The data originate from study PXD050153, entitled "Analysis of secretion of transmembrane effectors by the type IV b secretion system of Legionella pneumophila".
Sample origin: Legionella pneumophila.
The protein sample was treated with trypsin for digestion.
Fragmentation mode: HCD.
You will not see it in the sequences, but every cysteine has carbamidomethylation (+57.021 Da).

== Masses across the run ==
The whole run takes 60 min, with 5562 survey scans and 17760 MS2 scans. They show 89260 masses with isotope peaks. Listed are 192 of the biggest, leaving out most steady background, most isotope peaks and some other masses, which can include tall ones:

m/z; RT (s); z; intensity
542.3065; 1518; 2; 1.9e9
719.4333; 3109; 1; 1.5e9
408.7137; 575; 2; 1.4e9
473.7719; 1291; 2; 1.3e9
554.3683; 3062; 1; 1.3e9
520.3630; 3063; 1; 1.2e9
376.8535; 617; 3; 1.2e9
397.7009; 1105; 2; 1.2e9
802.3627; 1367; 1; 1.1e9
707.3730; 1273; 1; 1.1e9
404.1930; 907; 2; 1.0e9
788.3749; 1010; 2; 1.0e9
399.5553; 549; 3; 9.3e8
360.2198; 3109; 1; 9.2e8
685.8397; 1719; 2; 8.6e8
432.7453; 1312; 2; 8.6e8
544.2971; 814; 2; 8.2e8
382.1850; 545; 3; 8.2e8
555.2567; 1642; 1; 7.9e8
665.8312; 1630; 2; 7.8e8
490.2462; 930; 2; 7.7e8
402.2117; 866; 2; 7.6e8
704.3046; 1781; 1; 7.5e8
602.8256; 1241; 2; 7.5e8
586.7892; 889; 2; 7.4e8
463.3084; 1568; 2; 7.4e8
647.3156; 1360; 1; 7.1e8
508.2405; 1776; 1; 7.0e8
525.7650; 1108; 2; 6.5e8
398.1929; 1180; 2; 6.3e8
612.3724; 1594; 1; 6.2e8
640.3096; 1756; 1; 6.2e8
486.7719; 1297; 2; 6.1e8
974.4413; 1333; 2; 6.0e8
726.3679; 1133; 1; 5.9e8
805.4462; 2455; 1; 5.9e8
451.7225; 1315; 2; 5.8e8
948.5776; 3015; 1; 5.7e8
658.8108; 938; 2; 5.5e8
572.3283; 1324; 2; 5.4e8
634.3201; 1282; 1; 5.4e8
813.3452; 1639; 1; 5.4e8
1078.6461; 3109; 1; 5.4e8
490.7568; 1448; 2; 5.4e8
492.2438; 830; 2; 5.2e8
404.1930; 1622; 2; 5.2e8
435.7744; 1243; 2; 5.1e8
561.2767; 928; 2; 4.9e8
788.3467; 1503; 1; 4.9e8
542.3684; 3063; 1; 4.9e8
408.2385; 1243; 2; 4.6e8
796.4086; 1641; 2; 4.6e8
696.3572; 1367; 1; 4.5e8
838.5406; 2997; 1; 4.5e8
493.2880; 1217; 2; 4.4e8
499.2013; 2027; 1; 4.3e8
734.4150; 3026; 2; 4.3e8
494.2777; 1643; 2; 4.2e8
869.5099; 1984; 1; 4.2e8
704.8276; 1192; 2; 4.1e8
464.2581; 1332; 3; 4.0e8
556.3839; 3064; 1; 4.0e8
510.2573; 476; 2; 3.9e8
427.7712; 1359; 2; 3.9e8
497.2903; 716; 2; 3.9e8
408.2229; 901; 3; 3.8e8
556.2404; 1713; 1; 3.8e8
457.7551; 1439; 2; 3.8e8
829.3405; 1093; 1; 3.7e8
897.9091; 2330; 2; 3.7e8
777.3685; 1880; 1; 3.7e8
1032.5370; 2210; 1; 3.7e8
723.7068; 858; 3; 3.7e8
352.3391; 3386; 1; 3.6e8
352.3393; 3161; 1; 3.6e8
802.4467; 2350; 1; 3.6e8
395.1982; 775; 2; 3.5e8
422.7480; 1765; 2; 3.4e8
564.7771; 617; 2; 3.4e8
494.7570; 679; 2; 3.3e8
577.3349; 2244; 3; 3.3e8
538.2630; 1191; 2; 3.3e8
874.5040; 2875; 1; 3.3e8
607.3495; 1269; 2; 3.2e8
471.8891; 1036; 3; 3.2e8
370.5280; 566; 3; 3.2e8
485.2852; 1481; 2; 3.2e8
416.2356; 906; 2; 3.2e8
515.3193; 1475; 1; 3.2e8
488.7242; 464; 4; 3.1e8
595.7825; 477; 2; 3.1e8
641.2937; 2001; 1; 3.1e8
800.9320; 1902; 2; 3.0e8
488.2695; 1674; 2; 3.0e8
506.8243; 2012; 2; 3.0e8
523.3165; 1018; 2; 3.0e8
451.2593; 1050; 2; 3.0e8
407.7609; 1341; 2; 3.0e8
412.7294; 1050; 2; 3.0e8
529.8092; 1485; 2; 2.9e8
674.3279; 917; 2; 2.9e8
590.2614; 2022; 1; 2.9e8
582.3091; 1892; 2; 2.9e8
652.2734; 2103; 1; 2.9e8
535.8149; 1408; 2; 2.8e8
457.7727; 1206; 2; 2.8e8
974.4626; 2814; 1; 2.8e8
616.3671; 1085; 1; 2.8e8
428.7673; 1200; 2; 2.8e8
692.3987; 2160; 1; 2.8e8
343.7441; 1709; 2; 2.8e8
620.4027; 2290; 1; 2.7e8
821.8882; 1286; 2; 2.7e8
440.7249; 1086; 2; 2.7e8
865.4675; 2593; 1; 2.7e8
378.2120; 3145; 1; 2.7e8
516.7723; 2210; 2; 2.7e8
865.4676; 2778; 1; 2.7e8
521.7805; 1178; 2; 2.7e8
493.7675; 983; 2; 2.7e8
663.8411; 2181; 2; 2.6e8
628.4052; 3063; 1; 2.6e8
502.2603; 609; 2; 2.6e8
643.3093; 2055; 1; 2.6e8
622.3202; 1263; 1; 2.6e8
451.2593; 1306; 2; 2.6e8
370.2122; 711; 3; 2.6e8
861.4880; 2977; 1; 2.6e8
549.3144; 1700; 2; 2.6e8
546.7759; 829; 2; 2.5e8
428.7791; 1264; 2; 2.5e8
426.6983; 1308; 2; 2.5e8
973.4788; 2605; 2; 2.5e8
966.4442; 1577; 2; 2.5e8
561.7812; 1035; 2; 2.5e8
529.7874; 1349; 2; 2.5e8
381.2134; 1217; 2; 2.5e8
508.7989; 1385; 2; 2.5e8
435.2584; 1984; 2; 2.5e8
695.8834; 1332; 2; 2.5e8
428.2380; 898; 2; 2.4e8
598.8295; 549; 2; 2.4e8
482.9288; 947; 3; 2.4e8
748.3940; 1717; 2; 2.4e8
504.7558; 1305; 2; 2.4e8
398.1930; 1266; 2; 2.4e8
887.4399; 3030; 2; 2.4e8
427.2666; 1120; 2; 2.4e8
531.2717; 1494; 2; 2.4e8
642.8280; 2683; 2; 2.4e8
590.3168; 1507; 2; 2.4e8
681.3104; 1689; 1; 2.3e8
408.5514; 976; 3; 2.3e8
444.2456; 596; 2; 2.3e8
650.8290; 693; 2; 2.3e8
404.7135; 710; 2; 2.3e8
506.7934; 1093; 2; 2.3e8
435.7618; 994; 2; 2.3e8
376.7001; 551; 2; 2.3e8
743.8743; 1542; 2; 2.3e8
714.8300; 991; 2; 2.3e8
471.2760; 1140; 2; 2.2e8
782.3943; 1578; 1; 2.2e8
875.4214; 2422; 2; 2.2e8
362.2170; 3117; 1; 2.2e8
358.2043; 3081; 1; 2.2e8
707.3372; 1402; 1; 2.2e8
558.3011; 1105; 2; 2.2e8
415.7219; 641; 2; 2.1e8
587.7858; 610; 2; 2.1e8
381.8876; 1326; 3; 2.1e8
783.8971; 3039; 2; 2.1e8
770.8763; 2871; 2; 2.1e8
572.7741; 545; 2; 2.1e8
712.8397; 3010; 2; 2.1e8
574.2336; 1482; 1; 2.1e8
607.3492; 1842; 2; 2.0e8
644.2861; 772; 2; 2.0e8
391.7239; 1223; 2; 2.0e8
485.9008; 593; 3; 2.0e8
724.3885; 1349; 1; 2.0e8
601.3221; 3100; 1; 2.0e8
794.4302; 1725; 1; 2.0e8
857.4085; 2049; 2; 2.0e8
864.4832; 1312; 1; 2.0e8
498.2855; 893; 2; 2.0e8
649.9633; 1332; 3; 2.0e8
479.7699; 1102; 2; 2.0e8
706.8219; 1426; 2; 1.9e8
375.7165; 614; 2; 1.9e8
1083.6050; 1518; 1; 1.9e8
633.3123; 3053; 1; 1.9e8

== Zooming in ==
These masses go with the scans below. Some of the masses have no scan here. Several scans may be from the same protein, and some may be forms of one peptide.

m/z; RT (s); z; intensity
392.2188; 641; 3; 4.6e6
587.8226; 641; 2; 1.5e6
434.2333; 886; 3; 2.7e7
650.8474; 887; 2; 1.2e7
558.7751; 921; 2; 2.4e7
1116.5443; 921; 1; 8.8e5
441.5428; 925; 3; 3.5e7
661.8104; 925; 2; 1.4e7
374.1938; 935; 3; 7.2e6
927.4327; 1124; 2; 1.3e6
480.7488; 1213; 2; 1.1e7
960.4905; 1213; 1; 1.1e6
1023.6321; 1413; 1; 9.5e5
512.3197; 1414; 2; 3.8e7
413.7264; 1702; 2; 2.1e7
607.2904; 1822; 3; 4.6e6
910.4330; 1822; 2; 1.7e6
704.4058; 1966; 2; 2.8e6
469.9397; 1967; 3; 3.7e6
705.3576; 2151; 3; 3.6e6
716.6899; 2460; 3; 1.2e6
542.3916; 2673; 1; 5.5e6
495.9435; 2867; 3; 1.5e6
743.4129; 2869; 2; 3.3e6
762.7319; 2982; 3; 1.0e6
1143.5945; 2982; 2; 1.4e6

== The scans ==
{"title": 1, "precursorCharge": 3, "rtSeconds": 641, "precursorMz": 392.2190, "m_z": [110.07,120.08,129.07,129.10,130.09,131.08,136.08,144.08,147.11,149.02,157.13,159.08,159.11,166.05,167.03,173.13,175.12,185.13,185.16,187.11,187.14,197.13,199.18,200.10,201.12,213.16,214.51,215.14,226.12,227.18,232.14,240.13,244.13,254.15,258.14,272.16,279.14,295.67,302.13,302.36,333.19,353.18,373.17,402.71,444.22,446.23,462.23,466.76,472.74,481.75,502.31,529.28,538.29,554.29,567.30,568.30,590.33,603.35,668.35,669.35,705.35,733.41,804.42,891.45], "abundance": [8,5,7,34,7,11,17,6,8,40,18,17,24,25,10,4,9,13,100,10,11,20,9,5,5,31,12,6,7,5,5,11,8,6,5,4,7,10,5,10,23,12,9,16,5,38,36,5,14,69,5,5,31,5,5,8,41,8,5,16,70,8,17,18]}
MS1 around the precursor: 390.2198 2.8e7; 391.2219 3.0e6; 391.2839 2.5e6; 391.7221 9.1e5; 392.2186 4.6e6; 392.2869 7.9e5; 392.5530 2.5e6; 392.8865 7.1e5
Peak labels:
175.12: y1 +R
232.14: y2 +G
333.19: y3 +T
462.23: y4 +E
590.33: y5 +K
295.67: y5^2
705.35: y6 +D
353.18: y6^2
804.42: y7 +V
402.71: y7^2
891.45: y8 +S
446.23: y8^2
481.75: y9^2 +A
538.29: y10^2 +L
213.16: b2 +VL
444.22: y4-18
472.74: y9-18^2
529.28: y10-18^2
185.16: a2
131.08: internal AS-28
157.13: internal LA-28
159.08: internal AS
159.11: internal SV-28
185.13: internal LA
187.11: internal SV
240.13: internal KE-18
244.13: internal DK
254.15: internal LAS-18
258.14: internal KE
272.16: internal LAS
302.13: internal SVD
373.17: internal DKE
Peptide: VLASVDKETGR (confidence 99%)

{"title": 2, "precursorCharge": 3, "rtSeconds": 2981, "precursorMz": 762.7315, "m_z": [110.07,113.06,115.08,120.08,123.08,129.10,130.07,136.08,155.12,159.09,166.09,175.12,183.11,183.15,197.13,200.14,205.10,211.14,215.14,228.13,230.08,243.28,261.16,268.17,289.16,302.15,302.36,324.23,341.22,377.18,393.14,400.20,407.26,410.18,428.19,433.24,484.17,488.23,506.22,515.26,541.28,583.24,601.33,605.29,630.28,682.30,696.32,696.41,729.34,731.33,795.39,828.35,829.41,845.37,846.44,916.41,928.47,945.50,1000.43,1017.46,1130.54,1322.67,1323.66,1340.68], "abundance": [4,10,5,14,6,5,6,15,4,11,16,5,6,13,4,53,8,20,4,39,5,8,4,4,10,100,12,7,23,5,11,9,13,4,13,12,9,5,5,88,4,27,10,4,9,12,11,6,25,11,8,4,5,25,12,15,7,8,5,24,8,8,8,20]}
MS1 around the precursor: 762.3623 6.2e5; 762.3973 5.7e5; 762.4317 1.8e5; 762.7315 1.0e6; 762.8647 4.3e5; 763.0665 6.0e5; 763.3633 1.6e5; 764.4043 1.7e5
Peak labels:
175.12: y1 +R
289.16: y2 +N
515.26: y4 +PE
630.28: y5 +D
731.33: y6 +T
845.37: y7 +N
916.41: y8 +A
1017.46: y9 +T
1130.54: y10 +L
1340.68: y12 +PL
228.13: b2 +NI
341.22: b3 +L
846.44: b7
945.50: b8 +V
400.20: y3-18
828.35: y7-17
1000.43: y9-17
1322.67: y12-18
1323.66: y12-17
829.41: b7-17
928.47: b8-17
200.14: a2
183.15: internal PL-28
197.13: internal VP
211.14: internal PL
215.14: internal LT
230.08: internal DN
324.23: internal PLL
377.18: internal NYV
393.14: internal DNY
506.22: internal LDNY
136.08: immonium Y
Peptide: NILLDNYVPLLTANTDPENR selected as M+1 (confidence 60%); else NILLNDYVPLLTANTDPENR selected as M+1 (confidence 30%)
The evidence is split between these peptides.

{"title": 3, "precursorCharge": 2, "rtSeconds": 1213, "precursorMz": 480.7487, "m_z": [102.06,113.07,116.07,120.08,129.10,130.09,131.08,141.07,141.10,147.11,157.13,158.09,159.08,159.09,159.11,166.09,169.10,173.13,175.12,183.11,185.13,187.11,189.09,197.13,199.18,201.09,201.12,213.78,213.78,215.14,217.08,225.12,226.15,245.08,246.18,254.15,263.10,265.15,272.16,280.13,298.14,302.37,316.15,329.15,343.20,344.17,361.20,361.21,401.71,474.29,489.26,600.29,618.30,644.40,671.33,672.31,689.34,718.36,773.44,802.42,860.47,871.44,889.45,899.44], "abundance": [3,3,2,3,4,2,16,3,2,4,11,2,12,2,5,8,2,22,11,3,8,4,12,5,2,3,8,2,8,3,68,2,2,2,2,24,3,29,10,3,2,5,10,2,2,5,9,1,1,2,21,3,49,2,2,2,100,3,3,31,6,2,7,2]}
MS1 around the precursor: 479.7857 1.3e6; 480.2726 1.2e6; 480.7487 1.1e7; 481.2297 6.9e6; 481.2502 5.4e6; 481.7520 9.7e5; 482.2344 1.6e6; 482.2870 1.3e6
Peak labels:
175.12: y1 +R
361.20: y2 +W
489.26: y3 +Q
618.30: y4 +E
689.34: y5 +A
802.42: y6 +L
401.71: y6^2
889.45: y7 +S
159.08: b2 +AS
272.16: b3 +L
343.20: b4 +A
158.09: y1-17
344.17: y2-17
600.29: y4-18
671.33: y5-18
672.31: y5-17
871.44: y7-18
141.07: b2-18
254.15: b3-18
131.08: a2
157.13: internal LA-28
173.13: internal SL-28
183.11: internal SL-18
185.13: internal LA
201.09: internal AE
201.12: internal SL
329.15: internal AEQ
102.06: immonium E
159.09: immonium W
Peptide: ASLAEQWR (confidence 99%)

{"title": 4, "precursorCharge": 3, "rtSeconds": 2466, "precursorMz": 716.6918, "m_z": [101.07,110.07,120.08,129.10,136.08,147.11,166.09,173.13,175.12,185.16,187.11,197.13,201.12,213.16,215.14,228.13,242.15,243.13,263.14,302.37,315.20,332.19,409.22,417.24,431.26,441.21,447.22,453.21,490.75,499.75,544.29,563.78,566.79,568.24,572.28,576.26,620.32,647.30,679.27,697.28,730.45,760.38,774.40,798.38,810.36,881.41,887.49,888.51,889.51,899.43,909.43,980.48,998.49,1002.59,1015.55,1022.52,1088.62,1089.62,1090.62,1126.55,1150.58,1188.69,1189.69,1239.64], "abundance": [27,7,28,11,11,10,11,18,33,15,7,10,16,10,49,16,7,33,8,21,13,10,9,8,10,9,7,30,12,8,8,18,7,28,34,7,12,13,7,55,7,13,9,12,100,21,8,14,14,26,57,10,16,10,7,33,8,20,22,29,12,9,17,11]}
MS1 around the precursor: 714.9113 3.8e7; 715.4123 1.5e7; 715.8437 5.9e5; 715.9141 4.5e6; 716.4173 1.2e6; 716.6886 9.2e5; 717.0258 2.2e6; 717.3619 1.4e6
Peak labels:
175.12: y1 +R
453.21: y3 +YD
568.24: y4 +D
697.28: y5 +E
810.36: y6 +L
909.43: y7 +V
1022.52: y8 +L
1150.58: y9 +Q
201.12: b2 +SL
409.22: b4 +AH
572.28: b5 +Y
798.38: b7 +PE
899.43: b8 +T
998.49: b9 +V
499.75: b9^2
1126.55: b10 +Q
563.78: b10^2
1239.64: b11 +L
620.32: b11^2
679.27: y5-18
566.79: y9-18^2
881.41: b8-18
441.21: b8-18^2
980.48: b9-18
490.75: b9-18^2
173.13: a2
544.29: a5
185.16: internal LV-28
213.16: internal LV
215.14: internal LE-28
228.13: internal VQ
242.15: internal QL
243.13: internal LE
101.07: immonium Q
110.07: immonium H
136.08: immonium Y
Peptide: SLAHYPETVQLVLEDYDR (confidence 99%)

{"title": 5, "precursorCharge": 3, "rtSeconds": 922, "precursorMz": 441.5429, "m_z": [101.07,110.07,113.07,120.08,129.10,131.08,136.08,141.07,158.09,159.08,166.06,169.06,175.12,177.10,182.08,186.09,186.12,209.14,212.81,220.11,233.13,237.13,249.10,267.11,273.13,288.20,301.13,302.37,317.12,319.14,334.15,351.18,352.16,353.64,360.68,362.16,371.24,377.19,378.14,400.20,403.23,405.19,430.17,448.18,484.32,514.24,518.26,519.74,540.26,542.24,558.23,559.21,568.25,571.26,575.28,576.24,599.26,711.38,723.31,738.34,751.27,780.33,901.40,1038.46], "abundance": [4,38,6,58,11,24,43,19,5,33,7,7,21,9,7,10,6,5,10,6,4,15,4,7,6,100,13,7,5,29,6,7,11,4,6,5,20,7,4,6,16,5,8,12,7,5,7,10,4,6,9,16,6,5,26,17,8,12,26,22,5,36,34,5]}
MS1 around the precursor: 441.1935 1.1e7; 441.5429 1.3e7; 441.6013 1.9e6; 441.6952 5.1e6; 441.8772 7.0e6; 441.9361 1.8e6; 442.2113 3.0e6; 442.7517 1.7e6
Peak labels:
175.12: y1 +R
288.20: y2 +I
403.23: y3 +D
518.26: y4 +D
575.28: y5 +G
738.34: y6 +Y
901.40: y7 +Y
1038.46: y8 +H
519.74: y8^2
186.09: b2 +AN
169.06: b2-17
405.19: b4-17
568.25: b5-17
158.09: a2
351.18: internal NVH
400.20: internal VHY
514.24: internal NVHY
110.07: immonium H
136.08: immonium Y
Peptide: ANVHYYGDDIR (confidence 99%)

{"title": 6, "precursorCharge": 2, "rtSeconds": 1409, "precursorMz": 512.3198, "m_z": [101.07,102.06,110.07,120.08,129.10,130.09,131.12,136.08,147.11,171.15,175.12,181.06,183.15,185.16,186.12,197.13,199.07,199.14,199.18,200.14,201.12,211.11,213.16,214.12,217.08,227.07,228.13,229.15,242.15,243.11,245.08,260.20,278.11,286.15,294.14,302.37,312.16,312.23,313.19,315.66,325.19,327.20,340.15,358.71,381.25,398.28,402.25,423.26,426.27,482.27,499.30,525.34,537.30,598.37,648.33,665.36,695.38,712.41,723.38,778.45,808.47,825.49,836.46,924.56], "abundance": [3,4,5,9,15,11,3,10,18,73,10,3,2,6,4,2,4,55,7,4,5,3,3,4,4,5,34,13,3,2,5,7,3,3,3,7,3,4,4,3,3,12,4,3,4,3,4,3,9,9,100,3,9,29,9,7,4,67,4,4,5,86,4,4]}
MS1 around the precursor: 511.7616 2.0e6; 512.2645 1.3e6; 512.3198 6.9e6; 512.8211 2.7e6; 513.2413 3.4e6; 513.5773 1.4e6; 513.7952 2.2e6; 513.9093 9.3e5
Peak labels:
175.12: y1 +R
402.25: y3 +VQ
499.30: y4 +P
598.37: y5 +V
712.41: y6 +N
825.49: y7 +I
924.56: y8 +V
199.14: b2 +VV
312.23: b3 +I
426.27: b4 +N
525.34: b5 +V
286.15: y2-17
482.27: y4-17
695.38: y6-17
808.47: y7-17
171.15: a2
398.28: a4
185.16: internal VI-28
186.12: internal NV-28
197.13: internal VP
200.14: internal IN-28
213.16: internal VI
214.12: internal NV
228.13: internal IN
325.19: internal PVQ
327.20: internal VIN
101.07: immonium Q
Peptide: VVINVPVQR (confidence 99%)

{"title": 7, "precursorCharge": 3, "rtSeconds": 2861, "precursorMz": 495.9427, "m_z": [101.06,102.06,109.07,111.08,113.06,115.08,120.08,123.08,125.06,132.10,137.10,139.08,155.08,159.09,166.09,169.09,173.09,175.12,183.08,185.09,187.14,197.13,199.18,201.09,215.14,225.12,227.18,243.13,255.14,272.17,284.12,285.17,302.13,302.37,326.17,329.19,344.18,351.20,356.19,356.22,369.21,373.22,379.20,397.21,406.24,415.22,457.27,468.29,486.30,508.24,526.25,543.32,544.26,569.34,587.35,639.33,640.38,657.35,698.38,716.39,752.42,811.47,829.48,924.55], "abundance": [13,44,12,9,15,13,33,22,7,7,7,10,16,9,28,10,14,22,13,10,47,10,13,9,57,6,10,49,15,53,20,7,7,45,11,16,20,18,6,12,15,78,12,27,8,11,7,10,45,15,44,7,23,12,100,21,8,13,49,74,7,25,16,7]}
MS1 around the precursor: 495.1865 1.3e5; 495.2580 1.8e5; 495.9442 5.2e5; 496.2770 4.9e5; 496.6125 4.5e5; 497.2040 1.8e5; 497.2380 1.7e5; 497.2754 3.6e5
Peak labels:
175.12: y1 +R
272.17: y2 +P
373.22: y3 +T
486.30: y4 +L
587.35: y5 +T
716.39: y6 +E
829.48: y7 +L
201.09: b2 +EA
302.13: b3 +T
415.22: b4 +L
544.26: b5 +E
657.35: b6 +I
255.14: y2-17
356.19: y3-17
468.29: y4-18
569.34: y5-18
285.17: y5-18^2
698.38: y6-18
811.47: y7-18
406.24: y7-18^2
924.55: y8-18
183.08: b2-18
284.12: b3-18
397.21: b4-18
526.25: b5-18
639.33: b6-18
752.42: b7-18
102.06: a1
173.09: a2
187.14: internal TL-28
197.13: internal TL-18
199.18: internal IL-28
215.14: internal TL
225.12: internal LE-18
227.18: internal IL
243.13: internal LE
326.17: internal TLE-18
344.18: internal TLE
356.22: internal LEI
457.27: internal TLEI
Peptide: EATLEILETLTPR (confidence 99%)

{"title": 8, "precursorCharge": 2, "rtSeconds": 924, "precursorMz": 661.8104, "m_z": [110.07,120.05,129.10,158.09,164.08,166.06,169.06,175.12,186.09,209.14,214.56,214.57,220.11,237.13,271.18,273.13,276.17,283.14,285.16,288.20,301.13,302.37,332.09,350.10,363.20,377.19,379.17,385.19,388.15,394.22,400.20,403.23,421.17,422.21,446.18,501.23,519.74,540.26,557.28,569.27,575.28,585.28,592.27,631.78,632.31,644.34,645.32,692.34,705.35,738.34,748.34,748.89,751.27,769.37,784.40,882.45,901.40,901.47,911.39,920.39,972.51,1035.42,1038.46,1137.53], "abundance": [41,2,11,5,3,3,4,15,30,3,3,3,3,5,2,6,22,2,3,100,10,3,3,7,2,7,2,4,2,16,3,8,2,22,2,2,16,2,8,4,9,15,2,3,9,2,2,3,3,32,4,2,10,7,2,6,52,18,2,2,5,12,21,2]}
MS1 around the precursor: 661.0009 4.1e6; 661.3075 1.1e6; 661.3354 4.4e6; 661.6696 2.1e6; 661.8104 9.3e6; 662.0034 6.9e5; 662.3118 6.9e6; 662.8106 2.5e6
The same neutral mass as scan 5, in a different charge state and at about the same time. Shared peaks include that scan's y1, y2, y3, y5, y6, y7, y8 and y8^2.
Peak labels:
175.12: y1 +R
288.20: y2 +I
403.23: y3 +D
575.28: y5 +GD
738.34: y6 +Y
901.40: y7 +Y
1038.46: y8 +H
519.74: y8^2
1137.53: y9 +V
569.27: y9^2
186.09: b2 +AN
285.16: b3 +V
422.21: b4 +H
585.28: b5 +Y
748.34: b6 +Y
920.39: b8 +GD
1035.42: b9 +D
271.18: y2-17
501.23: y4-17
169.06: b2-17
158.09: a2
394.22: a4
557.28: a5
209.14: internal VH-28
237.13: internal VH
273.13: internal HY-28
301.13: internal HY
400.20: internal VHY
110.07: immonium H
Peptide: ANVHYYGDDIR (confidence 99%)

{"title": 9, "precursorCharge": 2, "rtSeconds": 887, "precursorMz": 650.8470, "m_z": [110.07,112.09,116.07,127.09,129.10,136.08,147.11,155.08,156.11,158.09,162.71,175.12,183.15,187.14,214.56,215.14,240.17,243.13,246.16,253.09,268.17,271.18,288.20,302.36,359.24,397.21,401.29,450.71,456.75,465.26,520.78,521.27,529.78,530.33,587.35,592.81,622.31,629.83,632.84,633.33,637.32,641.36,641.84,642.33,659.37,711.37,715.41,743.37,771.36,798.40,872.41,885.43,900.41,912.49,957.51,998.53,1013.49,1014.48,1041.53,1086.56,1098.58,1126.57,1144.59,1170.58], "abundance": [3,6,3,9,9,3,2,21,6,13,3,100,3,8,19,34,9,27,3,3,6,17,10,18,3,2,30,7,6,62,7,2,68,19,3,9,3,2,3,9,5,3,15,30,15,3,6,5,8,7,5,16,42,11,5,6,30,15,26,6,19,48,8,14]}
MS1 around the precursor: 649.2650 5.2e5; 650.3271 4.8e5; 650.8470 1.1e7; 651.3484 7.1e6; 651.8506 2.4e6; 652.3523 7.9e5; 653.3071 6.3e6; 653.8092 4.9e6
Peak labels:
175.12: y1 +R
288.20: y2 +L
401.29: y3 +I
530.33: y4 +E
659.37: y5 +E
465.26: y7^2 +NR
529.78: y8^2 +E
243.13: b2 +IE
771.36: b6
900.41: b7 +E
450.71: b7^2
1013.49: b8 +I
1126.57: b9 +L
158.09: y1-17
271.18: y2-17
641.36: y5-18
912.49: y7-17
456.75: y7-17^2
1041.53: y8-17
520.78: y8-18^2
521.27: y8-17^2
1170.58: y9-17
215.14: a2
743.37: a6
872.41: a7
1098.58: a9
641.84: prec-18^2
642.33: prec-17^2
112.09: immonium R-17
Peptide: IEENREEILR (confidence 99%)

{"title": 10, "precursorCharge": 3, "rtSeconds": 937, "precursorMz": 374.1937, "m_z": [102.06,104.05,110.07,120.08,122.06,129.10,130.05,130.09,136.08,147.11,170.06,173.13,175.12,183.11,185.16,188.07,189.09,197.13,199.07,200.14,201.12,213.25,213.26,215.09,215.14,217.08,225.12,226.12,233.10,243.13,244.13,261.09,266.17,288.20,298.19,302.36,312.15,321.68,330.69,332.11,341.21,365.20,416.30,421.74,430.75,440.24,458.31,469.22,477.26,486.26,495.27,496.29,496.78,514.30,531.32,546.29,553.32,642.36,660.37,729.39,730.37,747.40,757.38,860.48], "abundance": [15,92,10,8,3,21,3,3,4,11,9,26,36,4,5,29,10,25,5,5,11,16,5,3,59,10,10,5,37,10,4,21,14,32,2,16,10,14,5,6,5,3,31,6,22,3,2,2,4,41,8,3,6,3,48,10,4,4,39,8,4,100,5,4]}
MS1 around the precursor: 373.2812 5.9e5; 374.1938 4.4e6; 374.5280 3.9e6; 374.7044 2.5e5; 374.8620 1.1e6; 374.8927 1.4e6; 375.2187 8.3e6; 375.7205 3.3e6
Peak labels:
175.12: y1 +R
288.20: y2 +I
416.30: y3 +K
531.32: y4 +D
266.17: y4^2
660.37: y5 +E
330.69: y5^2
747.40: y6 +S
860.48: y7 +L
430.75: y7^2
495.27: y8^2 +E
261.09: b2 +ME
200.14: y3-17^2
514.30: y4-17
642.36: y5-18
321.68: y5-18^2
729.39: y6-18
730.37: y6-17
365.20: y6-18^2
421.74: y7-18^2
486.26: y8-18^2
233.10: a2
173.13: internal LS-28
183.11: internal LS-18
189.09: internal SE-28
199.07: internal SE-18
201.12: internal LS
215.14: internal EL-28
217.08: internal SE
225.12: internal EL-18
243.13: internal EL
244.13: internal DK
332.11: internal SED
102.06: immonium E
104.05: immonium M
Peptide: MELSEDKIR (confidence 99%)

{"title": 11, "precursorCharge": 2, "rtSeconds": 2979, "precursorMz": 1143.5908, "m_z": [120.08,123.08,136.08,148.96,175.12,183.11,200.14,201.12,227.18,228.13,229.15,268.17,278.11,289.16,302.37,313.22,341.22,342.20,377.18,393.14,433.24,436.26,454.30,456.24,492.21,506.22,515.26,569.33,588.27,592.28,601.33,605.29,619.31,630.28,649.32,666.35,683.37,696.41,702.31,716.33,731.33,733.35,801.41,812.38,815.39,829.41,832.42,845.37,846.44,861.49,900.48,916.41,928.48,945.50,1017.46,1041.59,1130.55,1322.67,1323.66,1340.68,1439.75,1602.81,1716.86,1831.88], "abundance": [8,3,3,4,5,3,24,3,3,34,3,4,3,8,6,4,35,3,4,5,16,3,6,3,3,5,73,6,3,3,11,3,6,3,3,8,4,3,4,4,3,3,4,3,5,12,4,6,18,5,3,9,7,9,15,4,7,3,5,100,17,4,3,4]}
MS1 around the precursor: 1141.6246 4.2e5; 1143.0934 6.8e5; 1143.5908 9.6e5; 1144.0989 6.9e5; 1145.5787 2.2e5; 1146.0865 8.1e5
Peak labels:
175.12: y1 +R
289.16: y2 +N
515.26: y4 +PE
630.28: y5 +D
731.33: y6 +T
845.37: y7 +N
916.41: y8 +A
1017.46: y9 +T
1130.55: y10 +L
1340.68: y12 +PL
1439.75: y13 +V
1602.81: y14 +Y
1716.86: y15 +N
1831.88: y16 +D
228.13: b2 +NI
341.22: b3 +L
454.30: b4 +L
569.33: b5 +D
683.37: b6 +N
846.44: b7 +Y
945.50: b8 +V
1322.67: y12-18
1323.66: y12-17
666.35: b6-17
829.41: b7-17
928.48: b8-17
200.14: a2
313.22: a3
227.18: internal IL
278.11: internal NY
342.20: internal LLD
377.18: internal NYV
393.14: internal DNY
456.24: internal LLDN
492.21: internal DNYV
506.22: internal LDNY
136.08: immonium Y
Peptide: NILLDNYVPLLTANTDPENR selected as M+1 (confidence 90%)

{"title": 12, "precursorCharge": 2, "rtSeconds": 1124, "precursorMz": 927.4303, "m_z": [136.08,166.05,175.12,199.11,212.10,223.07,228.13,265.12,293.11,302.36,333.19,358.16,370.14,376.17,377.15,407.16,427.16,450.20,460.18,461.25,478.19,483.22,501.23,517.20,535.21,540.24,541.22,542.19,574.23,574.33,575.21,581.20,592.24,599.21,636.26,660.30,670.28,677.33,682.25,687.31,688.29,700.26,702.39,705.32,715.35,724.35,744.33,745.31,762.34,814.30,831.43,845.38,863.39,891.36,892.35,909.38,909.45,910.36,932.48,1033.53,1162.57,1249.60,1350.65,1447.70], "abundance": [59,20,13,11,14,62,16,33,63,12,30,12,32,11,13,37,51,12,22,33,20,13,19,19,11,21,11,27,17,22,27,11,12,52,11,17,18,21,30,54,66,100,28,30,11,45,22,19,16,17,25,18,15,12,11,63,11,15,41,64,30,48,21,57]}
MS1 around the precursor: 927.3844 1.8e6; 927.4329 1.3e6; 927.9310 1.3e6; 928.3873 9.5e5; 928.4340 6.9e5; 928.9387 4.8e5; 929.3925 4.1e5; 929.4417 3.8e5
Peak labels:
175.12: y1 +R
333.19: y3 +SA
461.25: y4 +Q
574.33: y5 +I
702.39: y6 +Q
831.43: y7 +E
932.48: y8 +T
1033.53: y9 +T
1162.57: y10 +E
1249.60: y11 +S
1350.65: y12 +T
1447.70: y13 +P
724.35: y13^2
293.11: b2 +YE
407.16: b3 +N
715.35: y13-18^2
265.12: a2
136.08: immonium Y
Peptide: YENPTSETTEQIQSAR (confidence 99%)

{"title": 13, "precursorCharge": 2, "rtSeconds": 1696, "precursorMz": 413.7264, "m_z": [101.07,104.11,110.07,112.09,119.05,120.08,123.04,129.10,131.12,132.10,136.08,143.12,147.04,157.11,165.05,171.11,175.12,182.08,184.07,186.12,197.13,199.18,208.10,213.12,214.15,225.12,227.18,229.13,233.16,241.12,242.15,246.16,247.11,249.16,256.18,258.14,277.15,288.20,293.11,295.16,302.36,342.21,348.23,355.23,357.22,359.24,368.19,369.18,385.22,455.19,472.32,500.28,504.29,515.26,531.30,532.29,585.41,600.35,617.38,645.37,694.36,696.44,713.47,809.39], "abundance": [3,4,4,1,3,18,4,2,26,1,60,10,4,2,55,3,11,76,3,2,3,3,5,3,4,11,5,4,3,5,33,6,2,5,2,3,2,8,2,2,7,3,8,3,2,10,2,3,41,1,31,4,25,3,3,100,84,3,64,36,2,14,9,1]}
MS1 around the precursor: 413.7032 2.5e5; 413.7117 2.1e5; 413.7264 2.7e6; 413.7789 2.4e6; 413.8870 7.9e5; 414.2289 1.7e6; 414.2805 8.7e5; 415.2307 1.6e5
Peak labels: no ion series assigned
Peptide: no peptide assigned

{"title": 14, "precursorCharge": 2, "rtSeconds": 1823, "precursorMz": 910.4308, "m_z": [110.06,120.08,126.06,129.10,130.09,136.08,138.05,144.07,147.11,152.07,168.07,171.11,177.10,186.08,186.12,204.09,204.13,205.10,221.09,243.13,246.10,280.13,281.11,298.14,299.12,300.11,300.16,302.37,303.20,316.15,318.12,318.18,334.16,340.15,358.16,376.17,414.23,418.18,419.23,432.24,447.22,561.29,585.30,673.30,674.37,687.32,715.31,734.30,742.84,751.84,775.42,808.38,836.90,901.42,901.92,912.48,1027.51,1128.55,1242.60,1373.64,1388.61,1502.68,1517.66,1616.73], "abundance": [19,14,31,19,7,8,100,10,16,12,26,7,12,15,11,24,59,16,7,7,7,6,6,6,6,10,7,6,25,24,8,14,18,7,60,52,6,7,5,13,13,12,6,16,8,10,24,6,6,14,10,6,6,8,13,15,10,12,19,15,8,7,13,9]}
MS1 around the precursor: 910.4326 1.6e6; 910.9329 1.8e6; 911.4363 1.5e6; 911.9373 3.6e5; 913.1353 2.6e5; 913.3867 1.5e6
Peak labels:
147.11: y1 +K
204.13: y2 +G
303.20: y3 +V
432.24: y4 +E
561.29: y5 +E
674.37: y6 +L
775.42: y7 +T
912.48: y8 +H
1027.51: y9 +D
1128.55: y10 +T
1242.60: y11 +N
1373.64: y12 +M
687.32: y12^2
1502.68: y13 +E
751.84: y13^2
808.38: y14^2 +I
836.90: y15^2 +G
205.10: b2 +FG
318.18: b3 +I
447.22: b4 +E
1388.61: b12
1517.66: b13 +E
1616.73: b14 +V
129.10: y1-18
130.09: y1-17
186.12: y2-18
414.23: y4-18
742.84: y13-18^2
177.10: a2
419.23: a4
901.42: prec-18^2
901.92: prec-17^2
171.11: internal GI
243.13: internal IE
300.16: internal GIE
340.15: internal EEV-18
358.16: internal EEV
120.08: immonium F
Peptide: FGIEMNTDHTLEEVGK (confidence 99%)

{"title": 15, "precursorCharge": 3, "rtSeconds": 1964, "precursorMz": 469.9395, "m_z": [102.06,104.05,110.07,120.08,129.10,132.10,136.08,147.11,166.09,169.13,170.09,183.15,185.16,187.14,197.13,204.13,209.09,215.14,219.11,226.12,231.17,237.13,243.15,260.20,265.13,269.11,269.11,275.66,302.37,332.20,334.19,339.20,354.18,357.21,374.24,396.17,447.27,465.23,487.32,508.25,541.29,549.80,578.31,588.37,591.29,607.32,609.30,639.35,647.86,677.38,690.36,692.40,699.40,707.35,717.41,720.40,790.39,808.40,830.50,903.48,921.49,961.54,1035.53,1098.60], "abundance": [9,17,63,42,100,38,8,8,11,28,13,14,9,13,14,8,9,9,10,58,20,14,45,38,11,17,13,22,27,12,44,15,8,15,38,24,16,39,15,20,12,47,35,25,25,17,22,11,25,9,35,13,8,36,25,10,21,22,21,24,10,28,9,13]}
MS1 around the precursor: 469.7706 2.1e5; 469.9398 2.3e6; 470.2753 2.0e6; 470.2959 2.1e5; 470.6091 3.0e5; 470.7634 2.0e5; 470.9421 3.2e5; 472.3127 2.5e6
Peak labels:
132.10: y1 +L
260.20: y2 +K
374.24: y3 +N
487.32: y4 +I
588.37: y5 +T
717.41: y6 +E
830.50: y7 +I
961.54: y8 +M
1098.60: y9 +H
549.80: y9^2
647.86: y11^2 +PV
447.27: b4
578.31: b5 +M
921.49: b8 +IET
357.21: y3-17
699.40: y6-18
541.29: y9-17^2
639.35: y11-17^2
903.48: b8-18
183.15: a2
334.19: internal PVH
465.23: internal PVHM
707.35: internal PVHMIE
102.06: immonium E
104.05: immonium M
110.07: immonium H
Peptide: IPVHMIETINKL (confidence 99%)

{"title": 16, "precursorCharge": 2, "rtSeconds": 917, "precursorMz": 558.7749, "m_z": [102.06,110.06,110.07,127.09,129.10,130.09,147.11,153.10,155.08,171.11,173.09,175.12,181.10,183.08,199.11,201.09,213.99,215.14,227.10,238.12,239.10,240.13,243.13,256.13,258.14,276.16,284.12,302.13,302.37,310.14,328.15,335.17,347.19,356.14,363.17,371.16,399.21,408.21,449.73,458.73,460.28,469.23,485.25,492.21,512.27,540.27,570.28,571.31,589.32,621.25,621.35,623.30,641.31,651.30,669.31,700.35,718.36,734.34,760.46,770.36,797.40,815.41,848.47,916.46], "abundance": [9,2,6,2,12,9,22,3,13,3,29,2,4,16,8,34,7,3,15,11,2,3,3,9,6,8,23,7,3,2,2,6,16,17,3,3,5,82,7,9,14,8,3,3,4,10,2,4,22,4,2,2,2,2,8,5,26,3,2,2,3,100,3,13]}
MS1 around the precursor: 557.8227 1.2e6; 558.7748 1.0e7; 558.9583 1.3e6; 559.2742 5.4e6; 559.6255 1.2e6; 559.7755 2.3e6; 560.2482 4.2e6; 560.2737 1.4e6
Peak labels:
147.11: y1 +K
276.16: y2 +E
347.19: y3 +A
460.28: y4 +L
589.32: y5 +E
718.36: y6 +E
815.41: y7 +P
408.21: y7^2
916.46: y8 +T
458.73: y8^2
201.09: b2 +EA
302.13: b3 +T
770.36: b7
129.10: y1-18
130.09: y1-17
258.14: y2-18
571.31: y5-18
700.35: y6-18
797.40: y7-18
399.21: y7-18^2
449.73: y8-18^2
485.25: y9-18^2
183.08: b2-18
284.12: b3-18
102.06: a1
173.09: a2
171.11: internal TP-28
181.10: internal TP-18
199.11: internal TP
215.14: internal EL-28
227.10: internal PE
243.13: internal EL
310.14: internal TPE-18
328.15: internal TPE
356.14: internal PEE
469.23: internal PEEL
540.27: internal PEELA
669.31: internal PEELAE
Peptide: EATPEELAEK (confidence 99%)

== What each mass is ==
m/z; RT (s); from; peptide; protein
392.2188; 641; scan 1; VLASVDKETGR; rpoD
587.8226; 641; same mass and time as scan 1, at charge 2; VLASVDKETGR; rpoD
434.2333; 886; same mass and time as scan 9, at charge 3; IEENREEILR; rpoD
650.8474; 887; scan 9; IEENREEILR; rpoD
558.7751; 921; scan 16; EATPEELAEK; rpoD
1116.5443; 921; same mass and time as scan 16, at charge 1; EATPEELAEK; rpoD
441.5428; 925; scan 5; ANVHYYGDDIR; Secreted protein (A0A378K3I2)
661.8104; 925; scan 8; ANVHYYGDDIR; Secreted protein (A0A378K3I2)
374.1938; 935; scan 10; MELSEDKIR; rpoD
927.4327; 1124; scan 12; YENPTSETTEQIQSAR; mavE
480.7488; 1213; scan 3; ASLAEQWR; lpg0643
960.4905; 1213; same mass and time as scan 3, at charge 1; ASLAEQWR; lpg0643
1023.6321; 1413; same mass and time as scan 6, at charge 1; VVINVPVQR; Secreted protein (A0A378K3I2)
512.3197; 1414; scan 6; VVINVPVQR; Secreted protein (A0A378K3I2)
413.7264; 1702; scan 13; unassigned; -
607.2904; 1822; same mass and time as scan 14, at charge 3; FGIEMNTDHTLEEVGK; rpoD
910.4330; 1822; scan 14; FGIEMNTDHTLEEVGK; rpoD
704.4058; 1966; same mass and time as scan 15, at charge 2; IPVHMIETINKL; rpoD
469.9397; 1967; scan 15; IPVHMIETINKL; rpoD
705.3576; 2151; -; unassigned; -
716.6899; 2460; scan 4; SLAHYPETVQLVLEDYDR; rpoD
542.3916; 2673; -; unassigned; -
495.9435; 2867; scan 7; EATLEILETLTPR; rpoD
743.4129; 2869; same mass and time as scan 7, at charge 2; EATLEILETLTPR; rpoD
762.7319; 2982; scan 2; NILLDNYVPLLTANTDPENR selected as M+1 (uncertain); mavE, if the peptide is right
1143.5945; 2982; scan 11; NILLDNYVPLLTANTDPENR selected as M+1; mavE

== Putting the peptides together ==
- Scans 1, 4, 7, 9, 10, 14, 15 and 16: 8 peptides of RNA polymerase sigma factor RpoD (rpoD, A0A2S6F425). These scans cover residues 88-98, 138-155, 337-346, 459-470, 484-502, 549-561 and 570-585 of its 623 residues.
- Scans 5, 6 and 8: 2 peptides of Secreted protein (NCTC12000_00749, A0A378K3I2). These scans cover residues 39-49 and 81-89 of its 114 residues.
- Scans 11 and 12: 2 peptides of Effector protein MavE (mavE, Q5ZT21). These scans cover residues 115-150 of its 208 residues. Scan 2 may belong here too.